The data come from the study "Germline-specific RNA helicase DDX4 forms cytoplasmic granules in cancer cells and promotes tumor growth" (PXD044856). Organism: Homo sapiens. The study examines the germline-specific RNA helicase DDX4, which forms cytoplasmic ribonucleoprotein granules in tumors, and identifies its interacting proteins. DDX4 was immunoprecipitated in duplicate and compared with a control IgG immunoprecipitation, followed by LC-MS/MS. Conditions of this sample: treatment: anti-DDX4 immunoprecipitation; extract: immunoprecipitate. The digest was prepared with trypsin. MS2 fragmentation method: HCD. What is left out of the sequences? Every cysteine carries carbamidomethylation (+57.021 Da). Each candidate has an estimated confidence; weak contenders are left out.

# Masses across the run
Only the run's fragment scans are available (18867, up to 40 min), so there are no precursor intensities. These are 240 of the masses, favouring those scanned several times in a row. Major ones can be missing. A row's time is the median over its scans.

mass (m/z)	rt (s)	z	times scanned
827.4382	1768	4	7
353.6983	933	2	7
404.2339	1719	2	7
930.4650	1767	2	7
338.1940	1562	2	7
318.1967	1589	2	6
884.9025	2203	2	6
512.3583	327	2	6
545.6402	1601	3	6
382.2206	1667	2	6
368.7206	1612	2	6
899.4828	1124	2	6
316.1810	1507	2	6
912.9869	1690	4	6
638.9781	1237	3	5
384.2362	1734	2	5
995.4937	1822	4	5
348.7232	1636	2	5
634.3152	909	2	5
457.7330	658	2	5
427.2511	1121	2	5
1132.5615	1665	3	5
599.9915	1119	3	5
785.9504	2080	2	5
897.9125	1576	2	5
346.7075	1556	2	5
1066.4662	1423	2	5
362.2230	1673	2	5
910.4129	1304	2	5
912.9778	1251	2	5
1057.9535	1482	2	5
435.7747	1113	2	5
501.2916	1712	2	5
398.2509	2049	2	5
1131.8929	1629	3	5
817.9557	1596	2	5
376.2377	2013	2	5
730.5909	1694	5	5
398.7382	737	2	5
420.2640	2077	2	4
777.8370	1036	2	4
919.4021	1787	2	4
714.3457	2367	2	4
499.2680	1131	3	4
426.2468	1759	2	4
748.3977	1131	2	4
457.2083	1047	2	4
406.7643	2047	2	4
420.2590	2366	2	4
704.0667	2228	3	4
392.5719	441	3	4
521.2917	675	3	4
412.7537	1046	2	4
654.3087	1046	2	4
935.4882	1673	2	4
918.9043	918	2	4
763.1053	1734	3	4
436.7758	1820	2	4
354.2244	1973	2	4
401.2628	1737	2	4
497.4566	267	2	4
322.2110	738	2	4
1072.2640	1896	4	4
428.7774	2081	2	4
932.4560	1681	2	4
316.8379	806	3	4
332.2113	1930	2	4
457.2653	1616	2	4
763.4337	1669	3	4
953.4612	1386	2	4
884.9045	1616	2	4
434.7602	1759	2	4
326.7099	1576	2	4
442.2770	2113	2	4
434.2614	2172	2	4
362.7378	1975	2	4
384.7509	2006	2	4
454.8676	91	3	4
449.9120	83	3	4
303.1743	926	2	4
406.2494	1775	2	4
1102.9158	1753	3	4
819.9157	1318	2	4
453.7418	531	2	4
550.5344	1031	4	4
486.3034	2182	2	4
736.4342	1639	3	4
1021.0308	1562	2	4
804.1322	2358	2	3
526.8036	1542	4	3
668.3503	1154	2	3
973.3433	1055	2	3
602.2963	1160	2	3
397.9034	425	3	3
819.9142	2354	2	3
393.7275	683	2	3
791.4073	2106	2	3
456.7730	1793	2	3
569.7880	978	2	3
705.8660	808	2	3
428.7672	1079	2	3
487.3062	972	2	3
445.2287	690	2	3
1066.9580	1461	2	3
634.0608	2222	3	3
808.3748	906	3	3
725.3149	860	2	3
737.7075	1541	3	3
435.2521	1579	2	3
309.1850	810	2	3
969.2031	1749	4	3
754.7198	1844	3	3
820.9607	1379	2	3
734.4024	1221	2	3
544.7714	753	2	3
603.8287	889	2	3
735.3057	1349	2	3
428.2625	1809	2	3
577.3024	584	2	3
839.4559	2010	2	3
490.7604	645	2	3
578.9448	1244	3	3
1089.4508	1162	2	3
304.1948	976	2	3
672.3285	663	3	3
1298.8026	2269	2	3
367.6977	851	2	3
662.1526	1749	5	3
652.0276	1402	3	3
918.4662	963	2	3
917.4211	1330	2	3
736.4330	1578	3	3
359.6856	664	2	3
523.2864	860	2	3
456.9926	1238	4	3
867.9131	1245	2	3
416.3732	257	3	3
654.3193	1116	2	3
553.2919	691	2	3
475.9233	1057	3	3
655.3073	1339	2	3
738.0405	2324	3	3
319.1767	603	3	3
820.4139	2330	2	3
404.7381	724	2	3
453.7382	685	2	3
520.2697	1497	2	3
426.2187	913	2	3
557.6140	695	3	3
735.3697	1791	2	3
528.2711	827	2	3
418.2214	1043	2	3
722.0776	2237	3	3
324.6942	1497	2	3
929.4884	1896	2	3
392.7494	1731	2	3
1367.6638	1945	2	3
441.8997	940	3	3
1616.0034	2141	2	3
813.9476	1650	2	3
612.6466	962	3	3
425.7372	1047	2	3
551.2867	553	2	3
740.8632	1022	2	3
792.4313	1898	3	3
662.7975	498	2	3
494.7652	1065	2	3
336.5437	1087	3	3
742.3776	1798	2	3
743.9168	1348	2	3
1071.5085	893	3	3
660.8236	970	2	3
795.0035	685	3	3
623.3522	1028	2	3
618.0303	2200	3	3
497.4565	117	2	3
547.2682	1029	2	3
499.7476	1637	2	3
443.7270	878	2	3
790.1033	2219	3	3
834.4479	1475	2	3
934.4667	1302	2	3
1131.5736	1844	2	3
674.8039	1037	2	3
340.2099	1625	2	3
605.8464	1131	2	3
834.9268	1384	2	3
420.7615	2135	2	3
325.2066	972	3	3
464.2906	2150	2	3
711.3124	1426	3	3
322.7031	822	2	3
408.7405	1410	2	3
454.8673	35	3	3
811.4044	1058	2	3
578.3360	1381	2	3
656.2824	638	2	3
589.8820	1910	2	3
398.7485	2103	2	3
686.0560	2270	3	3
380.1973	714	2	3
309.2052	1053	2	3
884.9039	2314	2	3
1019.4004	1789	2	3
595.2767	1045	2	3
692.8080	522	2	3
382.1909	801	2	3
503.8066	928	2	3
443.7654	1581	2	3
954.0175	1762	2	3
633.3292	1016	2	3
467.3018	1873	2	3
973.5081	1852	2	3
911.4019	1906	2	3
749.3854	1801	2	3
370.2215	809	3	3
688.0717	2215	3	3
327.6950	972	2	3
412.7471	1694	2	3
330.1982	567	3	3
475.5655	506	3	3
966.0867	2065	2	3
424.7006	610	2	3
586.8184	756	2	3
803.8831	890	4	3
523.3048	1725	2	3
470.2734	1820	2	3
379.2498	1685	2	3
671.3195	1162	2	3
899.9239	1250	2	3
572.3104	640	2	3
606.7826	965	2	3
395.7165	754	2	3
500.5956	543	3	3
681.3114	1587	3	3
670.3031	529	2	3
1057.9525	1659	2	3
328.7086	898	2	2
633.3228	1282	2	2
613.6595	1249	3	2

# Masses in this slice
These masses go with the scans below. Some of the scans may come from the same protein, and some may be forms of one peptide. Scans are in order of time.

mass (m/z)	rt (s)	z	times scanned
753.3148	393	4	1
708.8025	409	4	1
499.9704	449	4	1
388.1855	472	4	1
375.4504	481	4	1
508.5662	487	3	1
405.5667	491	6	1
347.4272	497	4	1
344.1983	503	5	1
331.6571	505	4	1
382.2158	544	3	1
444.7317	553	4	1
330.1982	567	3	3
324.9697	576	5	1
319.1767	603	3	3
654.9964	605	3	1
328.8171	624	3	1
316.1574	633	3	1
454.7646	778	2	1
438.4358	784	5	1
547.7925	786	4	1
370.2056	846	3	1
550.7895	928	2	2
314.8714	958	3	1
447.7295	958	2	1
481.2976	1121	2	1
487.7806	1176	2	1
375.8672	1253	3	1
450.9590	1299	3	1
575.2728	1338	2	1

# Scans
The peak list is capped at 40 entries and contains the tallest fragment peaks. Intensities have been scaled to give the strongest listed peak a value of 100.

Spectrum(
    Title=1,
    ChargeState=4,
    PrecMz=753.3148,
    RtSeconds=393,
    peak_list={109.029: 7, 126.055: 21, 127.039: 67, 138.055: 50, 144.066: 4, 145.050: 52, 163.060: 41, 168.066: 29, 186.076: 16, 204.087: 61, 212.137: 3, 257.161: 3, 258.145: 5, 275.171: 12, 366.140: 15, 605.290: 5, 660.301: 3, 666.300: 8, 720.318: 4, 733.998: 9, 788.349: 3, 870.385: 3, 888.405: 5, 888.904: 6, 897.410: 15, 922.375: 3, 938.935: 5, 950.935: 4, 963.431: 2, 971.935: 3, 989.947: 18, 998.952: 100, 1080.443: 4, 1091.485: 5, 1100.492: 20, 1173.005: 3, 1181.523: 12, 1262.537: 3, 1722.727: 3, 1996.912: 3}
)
Proposed sequence: EKDVN(+1216.42)KSASDDQSDQK
Certainty: 90%
Next best: n/a
Source protein: Prolyl 4-hydroxylase subunit alpha-1 (P4HA1, P13674)
Assigned peaks:
138.055 HexNAc fragment
144.066 HexNAc fragment
168.066 HexNAc-2H2O
186.076 HexNAc-H2O
204.087 HexNAc
257.161 y2-18
258.145 b2
275.171 y2
366.140 HexHexNAc
605.290 y5
666.300 Y1^3
720.318 y6
733.998 Y2^3
897.410 Y0^2
922.375 y8
998.952 Y1^2
1080.443 y10
1100.492 Y2^2
1181.523 Y3^2
1262.537 Y4^2
1996.912 Y1

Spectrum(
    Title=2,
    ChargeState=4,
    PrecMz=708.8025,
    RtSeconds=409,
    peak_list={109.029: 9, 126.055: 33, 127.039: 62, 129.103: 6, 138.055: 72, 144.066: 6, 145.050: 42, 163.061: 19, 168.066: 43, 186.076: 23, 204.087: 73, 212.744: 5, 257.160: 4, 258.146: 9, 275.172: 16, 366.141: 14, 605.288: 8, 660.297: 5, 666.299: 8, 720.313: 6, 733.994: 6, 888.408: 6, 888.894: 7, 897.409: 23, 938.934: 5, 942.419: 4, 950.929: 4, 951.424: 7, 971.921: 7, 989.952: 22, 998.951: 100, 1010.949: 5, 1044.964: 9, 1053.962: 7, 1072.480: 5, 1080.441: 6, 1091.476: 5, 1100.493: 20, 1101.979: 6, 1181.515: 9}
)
Proposed sequence: EKDVN(+1038.38)KSASDDQSDQK
Certainty: 90%
Next best: n/a
Source protein: Prolyl 4-hydroxylase subunit alpha-1 (P4HA1, P13674)
Assigned peaks:
129.103 y1-18
138.055 HexNAc fragment
144.066 HexNAc fragment
168.066 HexNAc-2H2O
186.076 HexNAc-H2O
204.087 HexNAc
257.160 y2-18
258.146 b2
275.172 y2
366.141 HexHexNAc
605.288 y5
666.299 Y1^3
720.313 y6
733.994 Y2^3
897.409 Y0^2
998.951 Y1^2
1080.441 y10
1100.493 Y2^2
1181.515 Y3^2

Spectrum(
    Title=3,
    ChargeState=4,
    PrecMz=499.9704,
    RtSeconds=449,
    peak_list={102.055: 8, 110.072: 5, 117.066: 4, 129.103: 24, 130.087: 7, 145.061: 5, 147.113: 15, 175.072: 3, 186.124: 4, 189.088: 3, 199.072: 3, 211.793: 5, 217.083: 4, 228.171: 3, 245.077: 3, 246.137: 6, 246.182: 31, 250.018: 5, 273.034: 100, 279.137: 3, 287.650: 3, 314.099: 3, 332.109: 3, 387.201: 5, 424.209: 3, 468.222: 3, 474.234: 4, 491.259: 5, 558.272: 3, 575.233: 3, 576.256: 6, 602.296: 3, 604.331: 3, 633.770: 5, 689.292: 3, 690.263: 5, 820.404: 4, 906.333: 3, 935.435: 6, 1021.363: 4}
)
Proposed sequence: SGKNSQEDSEDSEDKDVK
Certainty: 99%
Next best: n/a
Source protein: Nuclear ubiquitous casein and cyclin-dependent kinase substrate 1 (NUCKS1, Q9H1E3)
Assigned peaks:
102.055 imm(E)
117.066 a2
129.103 y1-18
130.087 y1-17
145.061 b2
147.113 y1
228.171 y2-18
246.182 y2
314.099 internal EDS-18
332.109 internal EDS
387.201 b4
468.222 y8^2
474.234 b5
576.256 y10^2
602.296 b6
604.331 y5
633.770 y11^2
689.292 y12-18^2
820.404 y7
935.435 y8

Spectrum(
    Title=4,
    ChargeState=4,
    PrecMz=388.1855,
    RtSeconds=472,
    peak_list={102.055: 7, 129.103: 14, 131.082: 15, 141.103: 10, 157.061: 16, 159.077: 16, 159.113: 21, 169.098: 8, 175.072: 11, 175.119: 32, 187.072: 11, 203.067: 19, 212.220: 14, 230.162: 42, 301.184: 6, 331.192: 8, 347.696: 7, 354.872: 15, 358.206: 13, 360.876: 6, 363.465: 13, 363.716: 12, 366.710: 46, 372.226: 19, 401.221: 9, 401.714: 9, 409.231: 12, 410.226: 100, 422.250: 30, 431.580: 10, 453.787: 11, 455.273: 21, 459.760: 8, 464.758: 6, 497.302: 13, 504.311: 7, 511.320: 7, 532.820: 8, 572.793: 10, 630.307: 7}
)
Proposed sequence: SDADENVSASDKRR
Certainty: 99%
Next best: n/a
Source protein: DNA repair protein RAD50 (RAD50, Q92878)
Assigned peaks:
102.055 imm(E)
131.082 internal SA-28
159.077 internal SA
175.072 a2
175.119 y1
187.072 internal DA
203.067 b2
230.162 y3^2
331.192 y5^2
366.710 y6^2
401.221 y7-18^2
401.714 y7-17^2
410.226 y7^2
459.760 y8^2
572.793 y10-17^2
630.307 y11-17^2

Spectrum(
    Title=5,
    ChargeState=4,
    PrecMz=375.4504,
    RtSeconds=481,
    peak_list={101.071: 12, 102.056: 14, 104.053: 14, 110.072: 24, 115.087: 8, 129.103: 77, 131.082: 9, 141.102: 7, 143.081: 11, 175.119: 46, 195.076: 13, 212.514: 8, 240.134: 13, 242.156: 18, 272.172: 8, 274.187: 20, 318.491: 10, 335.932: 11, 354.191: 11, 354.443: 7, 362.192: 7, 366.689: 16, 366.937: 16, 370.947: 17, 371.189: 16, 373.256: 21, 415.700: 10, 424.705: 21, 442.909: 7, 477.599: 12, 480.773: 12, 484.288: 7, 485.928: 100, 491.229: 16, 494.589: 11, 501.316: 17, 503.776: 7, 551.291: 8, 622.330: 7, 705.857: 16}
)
Proposed sequence: QSMKEKEHQVVR
Certainty: 90%
Next best: n/a
Source protein: Pinin (PNN, Q9H307)
Assigned peaks:
101.071 a1
102.056 imm(E)
104.053 imm(M)
110.072 imm(H)
175.119 y1
274.187 y2
366.689 b6^2
370.947 precursor-18^4
373.256 y3
484.288 y4-17
491.229 b8-17^2
501.316 y4
503.776 y8-18^2

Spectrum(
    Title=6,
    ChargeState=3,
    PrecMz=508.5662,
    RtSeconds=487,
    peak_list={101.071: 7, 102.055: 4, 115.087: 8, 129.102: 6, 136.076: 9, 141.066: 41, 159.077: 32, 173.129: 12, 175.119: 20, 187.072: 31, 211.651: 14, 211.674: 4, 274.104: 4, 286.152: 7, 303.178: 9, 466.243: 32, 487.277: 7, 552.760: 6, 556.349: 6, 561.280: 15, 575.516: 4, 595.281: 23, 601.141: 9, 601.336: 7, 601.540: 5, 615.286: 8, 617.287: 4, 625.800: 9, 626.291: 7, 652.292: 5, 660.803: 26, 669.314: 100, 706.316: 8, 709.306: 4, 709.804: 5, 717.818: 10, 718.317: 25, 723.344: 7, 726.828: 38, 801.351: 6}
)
Proposed sequence: ADSERQNQEYQR
Certainty: 99%
Next best: n/a
Source protein: Keratin, type I cytoskeletal 19 (KRT19, P08727) (or a close relative)
Assigned peaks:
101.071 imm(Q)
102.055 imm(E)
136.076 imm(Y)
159.077 a2
175.119 y1
187.072 b2
274.104 b3
286.152 y2-17
303.178 y2
466.243 y3
552.760 y8-17^2
561.280 y8^2
595.281 y4
617.287 y9-17^2
625.800 y9^2
660.803 y10-17^2
669.314 y10^2
706.316 y5-17
717.818 y11-18^2
718.317 y11-17^2
723.344 y5
726.828 y11^2
801.351 b7

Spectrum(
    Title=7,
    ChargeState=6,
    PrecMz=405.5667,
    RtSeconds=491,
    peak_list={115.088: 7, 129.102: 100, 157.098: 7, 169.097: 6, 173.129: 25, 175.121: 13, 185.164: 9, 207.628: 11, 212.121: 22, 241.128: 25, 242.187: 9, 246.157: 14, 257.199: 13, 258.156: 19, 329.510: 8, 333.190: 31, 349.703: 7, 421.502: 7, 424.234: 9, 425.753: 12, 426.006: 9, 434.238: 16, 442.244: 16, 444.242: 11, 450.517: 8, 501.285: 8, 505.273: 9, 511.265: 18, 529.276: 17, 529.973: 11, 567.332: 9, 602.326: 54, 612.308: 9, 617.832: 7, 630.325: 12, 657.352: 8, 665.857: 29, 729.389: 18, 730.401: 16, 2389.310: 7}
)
Proposed sequence: TRPSSTVIKKPSGGSSKKPATSAR
Certainty: 99%
Next best: n/a
Source protein: Heterochromatin protein 1-binding protein 3 (HP1BP3, Q5SSJ5)
Assigned peaks:
169.097 internal PA
175.121 y1
241.128 b2-17
242.187 internal IK
246.157 y2
257.199 internal KK
258.156 b2
333.190 y3
424.234 b4-18
434.238 y4
442.244 b4
444.242 y14^3
505.273 y5
511.265 b5-18
529.276 b5
567.332 y17^3
602.326 y6
612.308 b6-18
630.325 b6
657.352 y14-17^2
665.857 y14^2
729.389 b7

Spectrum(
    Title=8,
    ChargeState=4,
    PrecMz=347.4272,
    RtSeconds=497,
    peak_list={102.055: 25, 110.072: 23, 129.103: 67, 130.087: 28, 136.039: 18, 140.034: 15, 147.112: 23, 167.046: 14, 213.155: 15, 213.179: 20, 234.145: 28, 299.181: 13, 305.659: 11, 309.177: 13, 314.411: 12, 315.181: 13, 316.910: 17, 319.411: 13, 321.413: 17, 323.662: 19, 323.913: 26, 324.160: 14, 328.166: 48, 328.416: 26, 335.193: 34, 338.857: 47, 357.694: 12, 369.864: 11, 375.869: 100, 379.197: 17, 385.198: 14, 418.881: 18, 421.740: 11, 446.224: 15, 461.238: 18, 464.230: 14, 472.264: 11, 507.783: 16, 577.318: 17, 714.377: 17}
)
Proposed sequence: NEEATKHLETSK
Certainty: 99%
Next best: n/a
Source protein: RNA-binding protein FXR2 (FXR2, P51116)
Assigned peaks:
102.055 imm(E)
110.072 imm(H)
129.103 y1-18
130.087 y1-17
147.112 y1
234.145 y2
315.181 y8^3
335.193 y3
338.857 y9^3
357.694 y6^2
421.740 y7^2
446.224 y4-18
464.230 y4
472.264 y8^2
507.783 y9^2
577.318 y5
714.377 y6

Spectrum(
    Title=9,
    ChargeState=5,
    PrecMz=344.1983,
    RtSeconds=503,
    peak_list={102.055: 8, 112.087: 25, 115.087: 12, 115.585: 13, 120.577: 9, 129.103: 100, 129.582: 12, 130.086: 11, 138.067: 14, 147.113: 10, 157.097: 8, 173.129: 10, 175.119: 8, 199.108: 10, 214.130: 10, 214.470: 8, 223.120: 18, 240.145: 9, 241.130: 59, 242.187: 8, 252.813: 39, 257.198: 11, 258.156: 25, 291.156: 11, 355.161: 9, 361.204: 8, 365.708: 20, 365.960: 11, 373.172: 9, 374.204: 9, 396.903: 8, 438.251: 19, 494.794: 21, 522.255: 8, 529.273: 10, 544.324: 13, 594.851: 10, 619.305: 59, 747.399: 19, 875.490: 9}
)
Proposed sequence: TRPSSTVIKKPSGGSSK
Certainty: 99%
Next best: n/a
Source protein: Heterochromatin protein 1-binding protein 3 (HP1BP3, Q5SSJ5)
Assigned peaks:
112.087 imm(R-17)
120.577 b2-18^2
129.103 y1-18
129.582 b2^2
130.086 y1-17
147.113 y1
240.145 b2-18
241.130 b2-17
242.187 internal IK
257.198 internal KK
258.156 b2
373.172 internal PSST
374.204 y8^2
396.903 y12^3
438.251 y9^2
494.794 y10^2
522.255 y6
529.273 b5
544.324 y11^2
594.851 y12^2
619.305 y7
747.399 y8
875.490 y9

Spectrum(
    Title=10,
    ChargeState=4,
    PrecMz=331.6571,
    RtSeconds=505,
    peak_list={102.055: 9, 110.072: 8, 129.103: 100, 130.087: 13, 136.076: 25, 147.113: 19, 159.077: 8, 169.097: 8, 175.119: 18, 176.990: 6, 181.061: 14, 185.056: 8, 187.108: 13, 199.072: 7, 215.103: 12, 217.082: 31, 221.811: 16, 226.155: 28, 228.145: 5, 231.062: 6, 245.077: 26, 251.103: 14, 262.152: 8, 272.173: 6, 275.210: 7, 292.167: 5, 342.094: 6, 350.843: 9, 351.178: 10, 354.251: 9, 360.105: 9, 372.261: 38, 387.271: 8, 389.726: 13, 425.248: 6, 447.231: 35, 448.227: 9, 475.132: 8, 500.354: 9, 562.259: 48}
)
Proposed sequence: DEDDADYKPKK
Certainty: 99%
Next best: n/a
Source protein: DNA topoisomerase 1 (TOP1, P11387)
Assigned peaks:
102.055 imm(E)
129.103 y1-18
130.087 y1-17
136.076 imm(Y)
147.113 y1
217.082 a2
221.811 y5^3
245.077 b2
275.210 y2
342.094 b3-18
354.251 y3-18
360.105 b3
372.261 y3
389.726 y6^2
425.248 y7^2
475.132 b4
500.354 y4

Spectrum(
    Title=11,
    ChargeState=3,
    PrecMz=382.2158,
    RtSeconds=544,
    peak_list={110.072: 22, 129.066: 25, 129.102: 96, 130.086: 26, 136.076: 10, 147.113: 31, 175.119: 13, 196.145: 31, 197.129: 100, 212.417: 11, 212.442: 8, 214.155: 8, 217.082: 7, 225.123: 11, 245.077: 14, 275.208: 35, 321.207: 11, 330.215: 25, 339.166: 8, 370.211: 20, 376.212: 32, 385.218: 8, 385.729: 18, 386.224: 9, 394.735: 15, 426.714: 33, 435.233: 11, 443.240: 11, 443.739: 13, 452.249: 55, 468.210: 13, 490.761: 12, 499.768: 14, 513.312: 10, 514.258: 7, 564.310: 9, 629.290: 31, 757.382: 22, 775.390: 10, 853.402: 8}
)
Proposed sequence: QIDEIRDKK
Certainty: 99%
Next best: n/a
Source protein: DNA repair protein RAD50 (RAD50, Q92878)
Assigned peaks:
129.102 y1-18
130.086 y1-17
147.113 y1
214.155 a2
217.082 internal DE-28
225.123 b2-17
245.077 internal DE
275.208 y2
321.207 y5-18^2
330.215 y5^2
339.166 b3-18
376.212 precursor-18^3
385.218 internal IRD
385.729 y6-18^2
386.224 y6-17^2
394.735 y6^2
426.714 b7-18^2
443.240 y7-18^2
443.739 y7-17^2
452.249 y7^2
468.210 b4-18
490.761 b8-18^2
499.768 b8^2
513.312 internal IRDK
853.402 b7-17

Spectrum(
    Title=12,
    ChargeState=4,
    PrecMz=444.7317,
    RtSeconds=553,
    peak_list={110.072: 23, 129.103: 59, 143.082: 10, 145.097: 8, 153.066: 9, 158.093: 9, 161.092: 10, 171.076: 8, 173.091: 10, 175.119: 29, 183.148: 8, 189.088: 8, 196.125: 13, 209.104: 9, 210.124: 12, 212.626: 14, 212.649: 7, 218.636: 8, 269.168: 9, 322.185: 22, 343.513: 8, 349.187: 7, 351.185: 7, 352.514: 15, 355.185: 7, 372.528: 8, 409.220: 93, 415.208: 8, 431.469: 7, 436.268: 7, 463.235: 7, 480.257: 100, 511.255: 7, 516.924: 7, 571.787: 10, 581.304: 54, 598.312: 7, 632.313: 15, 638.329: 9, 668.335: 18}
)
Proposed sequence: KVAHSDKPGSTSTASFR
Certainty: 99%
Next best: n/a
Source protein: Vesicle-associated membrane protein-associated protein A (VAPA, Q9P0L0)
Assigned peaks:
110.072 imm(H)
145.097 internal TA-28
158.093 y1-17
161.092 internal ST-28
171.076 internal ST-18
173.091 internal TA
175.119 y1
189.088 internal ST
209.104 internal AH
210.124 b4-17^2
218.636 b4^2
322.185 y2
409.220 y3
436.268 b4
463.235 y4-17
480.257 y4
516.924 y15^3
581.304 y5
598.312 b12^2
638.329 b6
668.335 y6

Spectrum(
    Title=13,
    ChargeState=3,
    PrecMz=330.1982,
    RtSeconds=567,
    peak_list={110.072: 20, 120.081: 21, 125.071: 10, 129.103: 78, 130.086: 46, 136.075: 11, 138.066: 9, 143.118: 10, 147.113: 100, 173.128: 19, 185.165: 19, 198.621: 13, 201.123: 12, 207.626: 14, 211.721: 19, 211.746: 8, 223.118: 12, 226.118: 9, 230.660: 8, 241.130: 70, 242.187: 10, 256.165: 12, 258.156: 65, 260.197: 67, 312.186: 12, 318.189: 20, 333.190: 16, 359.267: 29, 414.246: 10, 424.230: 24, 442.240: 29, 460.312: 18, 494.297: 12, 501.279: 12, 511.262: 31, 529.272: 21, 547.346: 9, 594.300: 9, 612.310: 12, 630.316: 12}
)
Compared with scan 9, this peptide measures about 728.38 Da lighter. Shared peaks include scan 9's b2, b5 and y1. Shifted by that mass, divided by the ion's charge: that scan's y12^2 to 230.660 (y4^2 here).
Proposed sequence: TRPSSTVIK
Certainty: 99%
Next best: n/a
Source protein: Heterochromatin protein 1-binding protein 3 (HP1BP3, Q5SSJ5)
Assigned peaks:
129.103 y1-18
130.086 y1-17
147.113 y1
173.128 internal TV-28
201.123 internal TV
230.660 y4^2
241.130 b2-17
242.187 y2-18
258.156 b2
260.197 y2
359.267 y3
414.246 a4
424.230 b4-18
442.240 b4
460.312 y4
501.279 a5
511.262 b5-18
529.272 b5
547.346 y5
612.310 b6-18
630.316 b6

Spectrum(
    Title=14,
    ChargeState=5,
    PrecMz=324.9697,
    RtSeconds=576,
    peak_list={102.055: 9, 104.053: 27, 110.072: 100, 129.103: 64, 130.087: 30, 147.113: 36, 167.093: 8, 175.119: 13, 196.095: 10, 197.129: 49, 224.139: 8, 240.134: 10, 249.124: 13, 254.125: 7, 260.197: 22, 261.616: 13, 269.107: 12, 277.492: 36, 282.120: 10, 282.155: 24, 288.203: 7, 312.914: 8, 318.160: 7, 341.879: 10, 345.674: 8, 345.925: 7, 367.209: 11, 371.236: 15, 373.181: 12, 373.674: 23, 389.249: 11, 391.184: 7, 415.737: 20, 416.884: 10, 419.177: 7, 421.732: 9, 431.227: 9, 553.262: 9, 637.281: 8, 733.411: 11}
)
Proposed sequence: QLMHSGHPSEKEIK
Certainty: 90%
Next best: n/a
Source protein: Spectrin beta chain, non-erythrocytic 1 (SPTBN1, Q01082)
Assigned peaks:
102.055 imm(E)
104.053 imm(M)
110.072 imm(H)
129.103 y1-18
130.087 y1-17
147.113 y1
224.139 b2-18
260.197 y2
269.107 internal MH
277.492 y7^3
282.120 internal HSG
367.209 y6^2
415.737 y7^2
416.884 y11^3
419.177 internal HSGH
637.281 b6-17
733.411 y6

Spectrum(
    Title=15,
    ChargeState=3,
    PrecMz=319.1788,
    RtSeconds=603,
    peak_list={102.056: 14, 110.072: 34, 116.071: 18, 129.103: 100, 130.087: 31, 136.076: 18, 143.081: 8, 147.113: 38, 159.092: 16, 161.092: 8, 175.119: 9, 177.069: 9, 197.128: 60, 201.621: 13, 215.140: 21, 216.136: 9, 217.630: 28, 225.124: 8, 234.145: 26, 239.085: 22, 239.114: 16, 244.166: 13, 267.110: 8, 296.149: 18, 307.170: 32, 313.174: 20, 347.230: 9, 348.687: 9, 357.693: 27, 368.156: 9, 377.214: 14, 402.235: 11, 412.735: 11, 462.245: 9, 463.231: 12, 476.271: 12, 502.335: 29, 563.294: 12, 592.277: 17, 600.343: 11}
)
Proposed sequence: QLTHELSK
Certainty: 99%
Next best: n/a
Source protein: Microtubule cross-linking factor 1 (MTCL1, Q9Y4B5)
Assigned peaks:
102.056 imm(E)
110.072 imm(H)
129.103 y1-18
130.087 y1-17
147.113 y1
216.136 y2-18
225.124 b2-17
234.145 y2
296.149 b5-18^2
307.170 y5^2
313.174 precursor-18^3
347.230 y3
348.687 y6-18^2
357.693 y6^2
368.156 internal THE
462.245 b4-18
463.231 b4-17
476.271 y4
592.277 b5-17

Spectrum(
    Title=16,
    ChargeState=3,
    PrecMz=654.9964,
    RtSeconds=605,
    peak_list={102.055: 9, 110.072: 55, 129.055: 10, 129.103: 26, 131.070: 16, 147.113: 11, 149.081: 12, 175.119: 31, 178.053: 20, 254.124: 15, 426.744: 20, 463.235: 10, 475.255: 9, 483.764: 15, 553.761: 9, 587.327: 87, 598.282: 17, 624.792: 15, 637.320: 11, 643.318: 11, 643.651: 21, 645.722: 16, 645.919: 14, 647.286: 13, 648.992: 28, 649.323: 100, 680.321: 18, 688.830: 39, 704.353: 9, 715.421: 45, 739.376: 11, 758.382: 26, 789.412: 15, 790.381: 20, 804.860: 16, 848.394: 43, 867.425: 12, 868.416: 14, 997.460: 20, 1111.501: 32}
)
Proposed sequence: NRLPEEEENHKGNLQR
Certainty: 99%
Next best: n/a
Source protein: Microtubule cross-linking factor 1 (MTCL1, Q9Y4B5)
Assigned peaks:
102.055 imm(E)
110.072 imm(H)
175.119 y1
254.124 b2-17
426.744 y7^2
475.255 y8-17^2
483.764 y8^2
587.327 y5
648.992 precursor-18^3
649.323 precursor-17^3
680.321 b11-17^2
688.830 b11^2
715.421 y6
739.376 b6
790.381 y13^2
868.416 b7
997.460 b8
1111.501 b9

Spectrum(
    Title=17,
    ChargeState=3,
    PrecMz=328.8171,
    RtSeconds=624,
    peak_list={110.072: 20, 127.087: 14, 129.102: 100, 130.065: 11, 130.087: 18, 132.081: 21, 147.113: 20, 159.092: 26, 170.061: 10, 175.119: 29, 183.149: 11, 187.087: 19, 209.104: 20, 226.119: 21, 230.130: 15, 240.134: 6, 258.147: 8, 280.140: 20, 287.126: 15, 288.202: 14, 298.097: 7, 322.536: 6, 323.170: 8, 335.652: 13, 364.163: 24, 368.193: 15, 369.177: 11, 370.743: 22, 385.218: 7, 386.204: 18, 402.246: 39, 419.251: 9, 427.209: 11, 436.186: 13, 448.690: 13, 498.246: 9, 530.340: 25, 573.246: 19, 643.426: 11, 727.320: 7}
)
Proposed sequence: AWGPHCEK
Certainty: 99%
Next best: n/a
Source protein: Latent-transforming growth factor beta-binding protein 1 (LTBP1, Q14766)
Assigned peaks:
110.072 imm(H)
129.102 y1-18
130.087 y1-17
147.113 y1
159.092 imm(W)
230.130 a2
258.147 y2-18
287.126 y4^2
335.652 y5^2
364.163 y6^2
436.186 y3
448.690 y7-17^2
573.246 y4
727.320 y6

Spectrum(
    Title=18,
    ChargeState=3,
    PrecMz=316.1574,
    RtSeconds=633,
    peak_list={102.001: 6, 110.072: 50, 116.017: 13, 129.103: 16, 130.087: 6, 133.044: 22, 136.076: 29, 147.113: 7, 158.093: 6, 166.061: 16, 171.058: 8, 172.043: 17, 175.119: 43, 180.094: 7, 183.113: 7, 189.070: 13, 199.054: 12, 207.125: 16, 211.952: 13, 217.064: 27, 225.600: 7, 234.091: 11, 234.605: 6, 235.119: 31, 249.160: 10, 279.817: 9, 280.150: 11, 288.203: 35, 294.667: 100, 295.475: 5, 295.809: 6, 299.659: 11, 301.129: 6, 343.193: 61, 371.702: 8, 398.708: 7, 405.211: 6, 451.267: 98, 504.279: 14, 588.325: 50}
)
Proposed sequence: CTPHYIR
Certainty: 99%
Next best: n/a
Source protein: Unconventional myosin-Ie (MYO1E, Q12965) (or a close relative)
Assigned peaks:
110.072 imm(H)
133.044 a1
136.076 imm(Y)
158.093 y1-17
175.119 y1
207.125 internal PH-28
234.091 a2
235.119 internal PH
288.203 y2
294.667 y4^2
301.129 internal HY
343.193 y5^2
451.267 y3
588.325 y4

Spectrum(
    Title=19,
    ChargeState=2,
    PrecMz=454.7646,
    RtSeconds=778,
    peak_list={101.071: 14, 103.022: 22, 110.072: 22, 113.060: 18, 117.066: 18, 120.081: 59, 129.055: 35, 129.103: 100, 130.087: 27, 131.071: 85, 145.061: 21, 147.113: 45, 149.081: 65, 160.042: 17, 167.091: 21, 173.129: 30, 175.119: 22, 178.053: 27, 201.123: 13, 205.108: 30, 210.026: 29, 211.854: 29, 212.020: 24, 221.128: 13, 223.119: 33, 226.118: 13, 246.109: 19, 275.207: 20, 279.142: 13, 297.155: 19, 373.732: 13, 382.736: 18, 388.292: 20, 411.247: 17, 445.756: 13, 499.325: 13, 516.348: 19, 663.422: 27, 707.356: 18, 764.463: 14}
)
Proposed sequence: SGTFQLKK
Certainty: 99%
Next best: n/a
Source protein: Heterochromatin protein 1-binding protein 3 (HP1BP3, Q5SSJ5)
Assigned peaks:
101.071 imm(Q)
117.066 a2
120.081 imm(F)
129.103 y1-18
130.087 y1-17
145.061 b2
147.113 y1
246.109 b3
275.207 y2
373.732 y6-18^2
382.736 y6^2
388.292 y3
411.247 y7^2
445.756 precursor-18^2
499.325 y4-17
516.348 y4
663.422 y5
764.463 y6

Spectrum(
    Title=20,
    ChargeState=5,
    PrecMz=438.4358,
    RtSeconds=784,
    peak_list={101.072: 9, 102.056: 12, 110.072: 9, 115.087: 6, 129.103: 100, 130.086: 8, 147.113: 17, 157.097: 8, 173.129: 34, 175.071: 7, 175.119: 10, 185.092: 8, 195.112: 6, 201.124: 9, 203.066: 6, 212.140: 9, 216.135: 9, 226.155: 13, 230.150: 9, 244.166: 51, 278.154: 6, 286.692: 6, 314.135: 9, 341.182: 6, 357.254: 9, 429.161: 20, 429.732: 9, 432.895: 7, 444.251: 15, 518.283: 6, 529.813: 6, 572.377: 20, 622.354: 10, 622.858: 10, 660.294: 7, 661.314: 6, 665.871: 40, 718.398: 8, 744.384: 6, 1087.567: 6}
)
Proposed sequence: TKPSEDSLSGQKGDSVSKLPK
Certainty: 90%
Next best: n/a
Source protein: RNA-binding protein FXR2 (FXR2, P51116)
Assigned peaks:
101.072 imm(Q)
102.056 imm(E)
129.103 y1-18
130.086 y1-17
147.113 y1
212.140 b2-18
226.155 y2-18
230.150 b2
244.166 y2
286.692 y5^2
314.135 internal PSE
357.254 y3
429.161 internal PSED
444.251 y13^3
529.813 y10^2
572.377 y5
622.354 y12^2
622.858 y12^2 M+1
665.871 y13^2

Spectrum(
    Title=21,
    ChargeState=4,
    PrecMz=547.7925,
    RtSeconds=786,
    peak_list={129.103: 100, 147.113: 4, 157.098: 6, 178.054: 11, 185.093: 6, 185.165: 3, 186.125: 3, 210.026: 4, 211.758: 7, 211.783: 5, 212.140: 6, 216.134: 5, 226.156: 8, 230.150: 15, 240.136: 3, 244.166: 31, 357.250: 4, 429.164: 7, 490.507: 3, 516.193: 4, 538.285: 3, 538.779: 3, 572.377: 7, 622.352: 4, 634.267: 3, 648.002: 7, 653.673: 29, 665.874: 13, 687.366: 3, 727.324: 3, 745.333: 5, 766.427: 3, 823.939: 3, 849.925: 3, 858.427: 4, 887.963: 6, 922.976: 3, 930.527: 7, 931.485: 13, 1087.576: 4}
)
Same neutral mass as scan 20, at another charge and at about the same time. Shared peaks include scan 20's b2, y1, y2, y3, y5, y12^2 and y13^2.
Proposed sequence: TKPSEDSLSGQKGDSVSKLPK
Certainty: 99%
Next best: n/a
Source protein: RNA-binding protein FXR2 (FXR2, P51116)
Assigned peaks:
129.103 y1-18
147.113 y1
157.098 internal PS-28
185.093 internal PS
186.125 internal KG
212.140 b2-18
216.134 internal SK
226.156 y2-18
230.150 b2
244.166 y2
357.250 y3
429.164 internal PSED
490.507 y19^4
516.193 internal PSEDS
572.377 y5
622.352 y12^2
653.673 y19^3
665.874 y13^2
727.324 b7-18
745.333 b7
858.427 b8
887.963 y17^2
930.527 y9
931.485 y18^2

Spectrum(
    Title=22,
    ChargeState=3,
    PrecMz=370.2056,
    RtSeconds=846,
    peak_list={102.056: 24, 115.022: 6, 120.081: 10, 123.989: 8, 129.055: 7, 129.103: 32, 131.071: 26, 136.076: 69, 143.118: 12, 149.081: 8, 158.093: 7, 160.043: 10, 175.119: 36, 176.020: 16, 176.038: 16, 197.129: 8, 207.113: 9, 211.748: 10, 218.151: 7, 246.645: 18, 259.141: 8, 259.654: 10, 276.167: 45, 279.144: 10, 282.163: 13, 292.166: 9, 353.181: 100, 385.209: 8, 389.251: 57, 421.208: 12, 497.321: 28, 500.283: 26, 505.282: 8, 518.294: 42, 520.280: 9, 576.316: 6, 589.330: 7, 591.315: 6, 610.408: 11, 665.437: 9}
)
Proposed sequence: YKEVAELTR
Certainty: 99%
Next best: n/a
Source protein: Spectrin beta chain, non-erythrocytic 1 (SPTBN1, Q01082)
Assigned peaks:
102.056 imm(E)
136.076 imm(Y)
158.093 y1-17
175.119 y1
259.141 y2-17
259.654 y4^2
276.167 y2
292.166 b2
389.251 y3
421.208 b3
500.283 y4-18
518.294 y4
520.280 b4
589.330 y5
591.315 b5

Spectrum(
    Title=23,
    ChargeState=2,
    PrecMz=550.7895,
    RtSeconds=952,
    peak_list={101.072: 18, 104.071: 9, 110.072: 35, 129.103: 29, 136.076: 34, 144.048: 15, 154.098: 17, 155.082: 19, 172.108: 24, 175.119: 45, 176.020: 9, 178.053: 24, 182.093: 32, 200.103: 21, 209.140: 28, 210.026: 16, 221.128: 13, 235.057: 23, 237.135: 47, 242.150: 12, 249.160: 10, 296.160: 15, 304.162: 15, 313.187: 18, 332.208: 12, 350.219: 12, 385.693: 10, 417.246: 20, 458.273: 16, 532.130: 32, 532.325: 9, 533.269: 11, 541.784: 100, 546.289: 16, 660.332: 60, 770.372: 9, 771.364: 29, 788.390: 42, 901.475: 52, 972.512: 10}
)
Proposed sequence: QALQNELER
Certainty: 99%
Next best: n/a
Source protein: Microtubule cross-linking factor 1 (MTCL1, Q9Y4B5)
Assigned peaks:
101.072 a1
172.108 a2
175.119 y1
182.093 b2-18
200.103 b2
242.150 internal LQ
296.160 b3-17
304.162 y2
313.187 b3
385.693 y6-18^2
417.246 y3
541.784 precursor-18^2
546.289 y4
660.332 y5
771.364 y6-17
788.390 y6
901.475 y7
972.512 y8

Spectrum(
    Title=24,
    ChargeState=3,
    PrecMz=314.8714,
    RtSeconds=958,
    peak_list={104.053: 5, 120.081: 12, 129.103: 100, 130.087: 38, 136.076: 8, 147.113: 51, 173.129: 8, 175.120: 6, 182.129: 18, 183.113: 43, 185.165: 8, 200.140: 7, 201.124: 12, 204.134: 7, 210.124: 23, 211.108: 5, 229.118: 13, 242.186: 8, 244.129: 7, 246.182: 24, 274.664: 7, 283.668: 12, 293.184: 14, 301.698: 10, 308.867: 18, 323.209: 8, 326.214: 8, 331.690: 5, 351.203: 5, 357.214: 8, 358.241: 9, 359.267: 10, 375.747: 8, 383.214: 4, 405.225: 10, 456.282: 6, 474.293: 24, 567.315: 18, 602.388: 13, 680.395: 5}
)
Proposed sequence: QVLKDLVK
Certainty: 99%
Next best: n/a
Source protein: Eukaryotic translation initiation factor 3 subunit E (EIF3E, P60228)
Assigned peaks:
129.103 y1-18
130.087 y1-17
147.113 y1
200.140 a2
201.124 internal DL-28
210.124 b2-18
211.108 b2-17
229.118 internal DL
242.186 internal LK
244.129 internal KD
246.182 y2
283.668 b5-18^2
293.184 y5-17^2
301.698 y5^2
308.867 precursor-18^3
323.209 b3-18
357.214 internal LKD
358.241 y6^2
359.267 y3
456.282 y4-18
474.293 y4
567.315 b5-17
602.388 y5
680.395 b6-17

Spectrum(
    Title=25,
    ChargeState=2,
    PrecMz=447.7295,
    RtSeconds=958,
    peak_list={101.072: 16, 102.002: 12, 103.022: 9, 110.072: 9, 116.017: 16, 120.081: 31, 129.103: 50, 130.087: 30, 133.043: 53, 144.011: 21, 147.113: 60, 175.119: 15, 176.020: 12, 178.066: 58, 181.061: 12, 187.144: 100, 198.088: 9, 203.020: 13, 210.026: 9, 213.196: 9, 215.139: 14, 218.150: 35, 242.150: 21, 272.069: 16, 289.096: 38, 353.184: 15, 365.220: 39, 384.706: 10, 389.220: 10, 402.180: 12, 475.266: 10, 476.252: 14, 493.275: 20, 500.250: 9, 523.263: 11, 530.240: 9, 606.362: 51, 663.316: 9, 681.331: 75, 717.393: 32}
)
Proposed sequence: CQLQFAK
Certainty: 99%
Next best: n/a
Source protein: Microtubule cross-linking factor 1 (MTCL1, Q9Y4B5)
Assigned peaks:
101.072 imm(Q)
120.081 imm(F)
129.103 y1-18
130.087 y1-17
133.043 a1
147.113 y1
218.150 y2
242.150 internal QL
272.069 b2-17
289.096 b2
365.220 y3
389.220 internal LQF
402.180 b3
475.266 y4-18
476.252 y4-17
493.275 y4
530.240 b4
606.362 y5
717.393 y6-17

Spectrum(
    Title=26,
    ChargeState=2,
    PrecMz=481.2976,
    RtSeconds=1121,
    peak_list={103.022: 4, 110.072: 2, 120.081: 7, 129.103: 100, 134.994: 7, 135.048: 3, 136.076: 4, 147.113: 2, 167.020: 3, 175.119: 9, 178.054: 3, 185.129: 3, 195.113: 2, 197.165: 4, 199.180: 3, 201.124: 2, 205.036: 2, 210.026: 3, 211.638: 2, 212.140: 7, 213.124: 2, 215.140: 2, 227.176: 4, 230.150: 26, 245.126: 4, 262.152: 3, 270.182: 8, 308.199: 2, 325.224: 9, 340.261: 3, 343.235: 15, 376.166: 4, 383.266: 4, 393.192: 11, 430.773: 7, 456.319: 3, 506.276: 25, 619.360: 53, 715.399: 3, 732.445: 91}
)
Proposed sequence: TKLLLMSR
Certainty: 99%
Next best: n/a
Source protein: RNA-binding protein FXR2 (FXR2, P51116)
Assigned peaks:
175.119 y1
199.180 internal LL-28
212.140 b2-18
213.124 b2-17
227.176 internal LL
230.150 b2
245.126 y2-17
262.152 y2
325.224 b3-18
340.261 internal LLL
343.235 b3
376.166 y3-17
393.192 y3
430.773 y7^2
456.319 b4
506.276 y4
619.360 y5
732.445 y6

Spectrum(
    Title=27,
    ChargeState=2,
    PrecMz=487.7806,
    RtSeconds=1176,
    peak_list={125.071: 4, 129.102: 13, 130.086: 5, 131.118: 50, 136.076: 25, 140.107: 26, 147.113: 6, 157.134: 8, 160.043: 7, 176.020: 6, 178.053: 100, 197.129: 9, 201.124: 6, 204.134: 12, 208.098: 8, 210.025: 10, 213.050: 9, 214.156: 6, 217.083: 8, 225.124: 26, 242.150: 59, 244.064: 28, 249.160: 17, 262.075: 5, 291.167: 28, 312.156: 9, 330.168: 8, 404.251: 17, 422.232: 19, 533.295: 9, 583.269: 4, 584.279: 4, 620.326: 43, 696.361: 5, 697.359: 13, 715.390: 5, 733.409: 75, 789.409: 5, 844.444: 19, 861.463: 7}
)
Proposed sequence: LQISELSGK
Certainty: 99%
Next best: n/a
Source protein: Microtubule cross-linking factor 1 (MTCL1, Q9Y4B5)
Assigned peaks:
129.102 y1-18
130.086 y1-17
147.113 y1
201.124 internal IS
204.134 y2
214.156 a2
217.083 internal SE
225.124 b2-17
242.150 b2
291.167 y3
312.156 internal ISE-18
330.168 internal ISE
404.251 y4
422.232 y8-18^2
533.295 y5
620.326 y6
733.409 y7
844.444 y8-17
861.463 y8

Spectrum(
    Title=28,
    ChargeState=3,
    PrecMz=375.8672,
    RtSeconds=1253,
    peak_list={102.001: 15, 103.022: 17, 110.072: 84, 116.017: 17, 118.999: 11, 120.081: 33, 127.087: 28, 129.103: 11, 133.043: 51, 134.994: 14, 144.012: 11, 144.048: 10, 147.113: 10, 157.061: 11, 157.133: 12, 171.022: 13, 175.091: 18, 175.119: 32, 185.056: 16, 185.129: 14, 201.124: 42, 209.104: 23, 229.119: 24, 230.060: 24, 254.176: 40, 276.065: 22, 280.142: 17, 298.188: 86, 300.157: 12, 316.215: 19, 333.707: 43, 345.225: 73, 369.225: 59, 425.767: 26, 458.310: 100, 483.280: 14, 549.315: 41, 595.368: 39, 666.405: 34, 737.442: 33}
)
Proposed sequence: CDLAAHLGLR
Certainty: 99%
Next best: n/a
Source protein: Microtubule cross-linking factor 1 (MTCL1, Q9Y4B5)
Assigned peaks:
110.072 imm(H)
133.043 a1
157.133 internal LA-28
175.119 y1
185.129 internal LA
201.124 internal DL-28
209.104 internal AH
229.119 internal DL
276.065 b2
280.142 internal AAH
298.188 y5^2
300.157 internal DLA
333.707 y6^2
345.225 y3
369.225 y7^2
425.767 y8^2
458.310 y4
483.280 y9^2
595.368 y5
666.405 y6
737.442 y7

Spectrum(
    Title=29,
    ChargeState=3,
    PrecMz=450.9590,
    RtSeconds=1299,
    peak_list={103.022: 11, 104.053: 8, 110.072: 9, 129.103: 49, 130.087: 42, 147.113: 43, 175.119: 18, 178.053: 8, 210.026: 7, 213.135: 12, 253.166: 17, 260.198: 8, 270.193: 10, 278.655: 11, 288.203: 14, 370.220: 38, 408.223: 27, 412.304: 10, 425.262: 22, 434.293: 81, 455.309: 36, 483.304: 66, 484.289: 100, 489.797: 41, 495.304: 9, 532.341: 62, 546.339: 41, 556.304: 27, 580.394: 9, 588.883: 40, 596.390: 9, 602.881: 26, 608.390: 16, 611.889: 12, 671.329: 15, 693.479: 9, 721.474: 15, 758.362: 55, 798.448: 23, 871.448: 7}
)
Proposed sequence: LRVDIRPQLLK
Certainty: 99%
Next best: n/a
Source protein: Heterochromatin protein 1-binding protein 3 (HP1BP3, Q5SSJ5)
Assigned peaks:
129.103 y1-18
130.087 y1-17
147.113 y1
253.166 b2-17
260.198 y2
270.193 b2
434.293 y7^2
484.289 b4
489.797 b8^2
495.304 internal IRPQ
532.341 y9-18^2
546.339 b9^2
602.881 b10^2
Another precursor seems to contribute: RVNILSDMHLR, 3+, precursor 451.92. Ions: y1 175.119, y2 288.203, b3 370.220, y3 425.262, b4 483.304, y4 556.304, b5 596.390, y5 671.329, y6 758.362, b7 798.448, y7 871.448

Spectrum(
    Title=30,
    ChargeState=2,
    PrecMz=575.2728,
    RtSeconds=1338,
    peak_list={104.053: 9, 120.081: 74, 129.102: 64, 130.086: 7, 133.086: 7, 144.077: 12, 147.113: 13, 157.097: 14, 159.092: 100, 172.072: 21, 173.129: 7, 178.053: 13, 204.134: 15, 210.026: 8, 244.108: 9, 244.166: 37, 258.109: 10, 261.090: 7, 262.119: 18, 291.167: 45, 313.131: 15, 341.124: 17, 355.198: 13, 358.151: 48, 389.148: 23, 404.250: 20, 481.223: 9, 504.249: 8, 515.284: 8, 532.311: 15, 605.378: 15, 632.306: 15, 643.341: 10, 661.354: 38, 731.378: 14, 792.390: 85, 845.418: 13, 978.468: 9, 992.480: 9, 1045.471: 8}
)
Proposed sequence: NGWMEQISGK
Certainty: 99%
Next best: n/a
Source protein: Heterochromatin protein 1-binding protein 3 (HP1BP3, Q5SSJ5)
Assigned peaks:
104.053 imm(M)
129.102 y1-18
130.086 y1-17
144.077 a2
147.113 y1
159.092 imm(W)
172.072 b2
204.134 y2
244.108 internal GW
258.109 internal EQ
261.090 internal ME
291.167 y3
341.124 b3-17
358.151 b3
389.148 internal MEQ
404.250 y4
481.223 y8-17^2
515.284 y5-17
532.311 y5
643.341 y6-18
661.354 y6
792.390 y7
978.468 y8
Another precursor seems to contribute: GVFNVQMEPK, 2+, precursor 574.79. Ions: b2 157.097, y2 244.166, y4 504.249, y5 632.306, y6 731.378, y7 845.418

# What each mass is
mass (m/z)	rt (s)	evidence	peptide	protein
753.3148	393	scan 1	EKDVN(+1216.42)KSASDDQSDQK	P4HA1
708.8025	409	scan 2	EKDVN(+1038.38)KSASDDQSDQK	P4HA1
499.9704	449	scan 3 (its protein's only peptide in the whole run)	SGKNSQEDSEDSEDKDVK	NUCKS1 (rests on one peptide)
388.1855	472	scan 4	SDADENVSASDKRR	RAD50
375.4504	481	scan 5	QSMKEKEHQVVR	PNN
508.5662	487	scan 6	ADSERQNQEYQR	KRT19 (or a close relative)
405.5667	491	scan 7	TRPSSTVIKKPSGGSSKKPATSAR	HP1BP3
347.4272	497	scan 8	NEEATKHLETSK	FXR2
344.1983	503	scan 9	TRPSSTVIKKPSGGSSK	HP1BP3
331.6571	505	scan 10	DEDDADYKPKK	TOP1
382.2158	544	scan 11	QIDEIRDKK	RAD50
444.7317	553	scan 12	KVAHSDKPGSTSTASFR	VAPA
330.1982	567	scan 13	TRPSSTVIK	HP1BP3
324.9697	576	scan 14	QLMHSGHPSEKEIK	SPTBN1
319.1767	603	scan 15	QLTHELSK	MTCL1
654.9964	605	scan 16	NRLPEEEENHKGNLQR	MTCL1
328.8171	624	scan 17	AWGPHCEK	LTBP1
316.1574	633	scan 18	CTPHYIR	MYO1E (or a close relative)
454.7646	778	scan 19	SGTFQLKK	HP1BP3
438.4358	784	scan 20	TKPSEDSLSGQKGDSVSKLPK	FXR2
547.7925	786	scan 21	TKPSEDSLSGQKGDSVSKLPK	FXR2
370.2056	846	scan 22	YKEVAELTR	SPTBN1
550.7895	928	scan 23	QALQNELER	MTCL1
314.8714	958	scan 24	QVLKDLVK	EIF3E
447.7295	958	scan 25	CQLQFAK	MTCL1
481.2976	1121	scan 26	TKLLLMSR	FXR2
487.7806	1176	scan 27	LQISELSGK	MTCL1
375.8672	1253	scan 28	CDLAAHLGLR	MTCL1
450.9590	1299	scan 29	LRVDIRPQLLK	HP1BP3
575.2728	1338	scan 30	NGWMEQISGK	HP1BP3

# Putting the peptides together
- Scans 4 and 11: 2 peptides of DNA repair protein RAD50 (RAD50, Q92878). These scans cover residues 428-436 and 1167-1180 of its 1312 residues.
- Scans 7, 9, 13, 19, 29 and 30: 6 peptides of Heterochromatin protein 1-binding protein 3 (HP1BP3, Q5SSJ5). These scans cover residues 292-302, 323-330, 394-403 and 509-532 of its 553 residues.
- Scans 8, 20, 21 and 26: 3 peptides of RNA-binding protein FXR2 (FXR2, P51116). These scans cover residues 204-223 and 631-651 of its 673 residues.
- Scans 14 and 22: 2 peptides of Spectrin beta chain, non-erythrocytic 1 (SPTBN1, Q01082). These scans cover residues 831-839 and 914-927 of its 2364 residues.
- Scans 15, 16, 23, 25, 27 and 28: 6 peptides of Microtubule cross-linking factor 1 (MTCL1, Q9Y4B5). These scans cover residues 468-476, 507-513, 661-668, 703-711, 729-738 and 1367-1382 of its 1905 residues.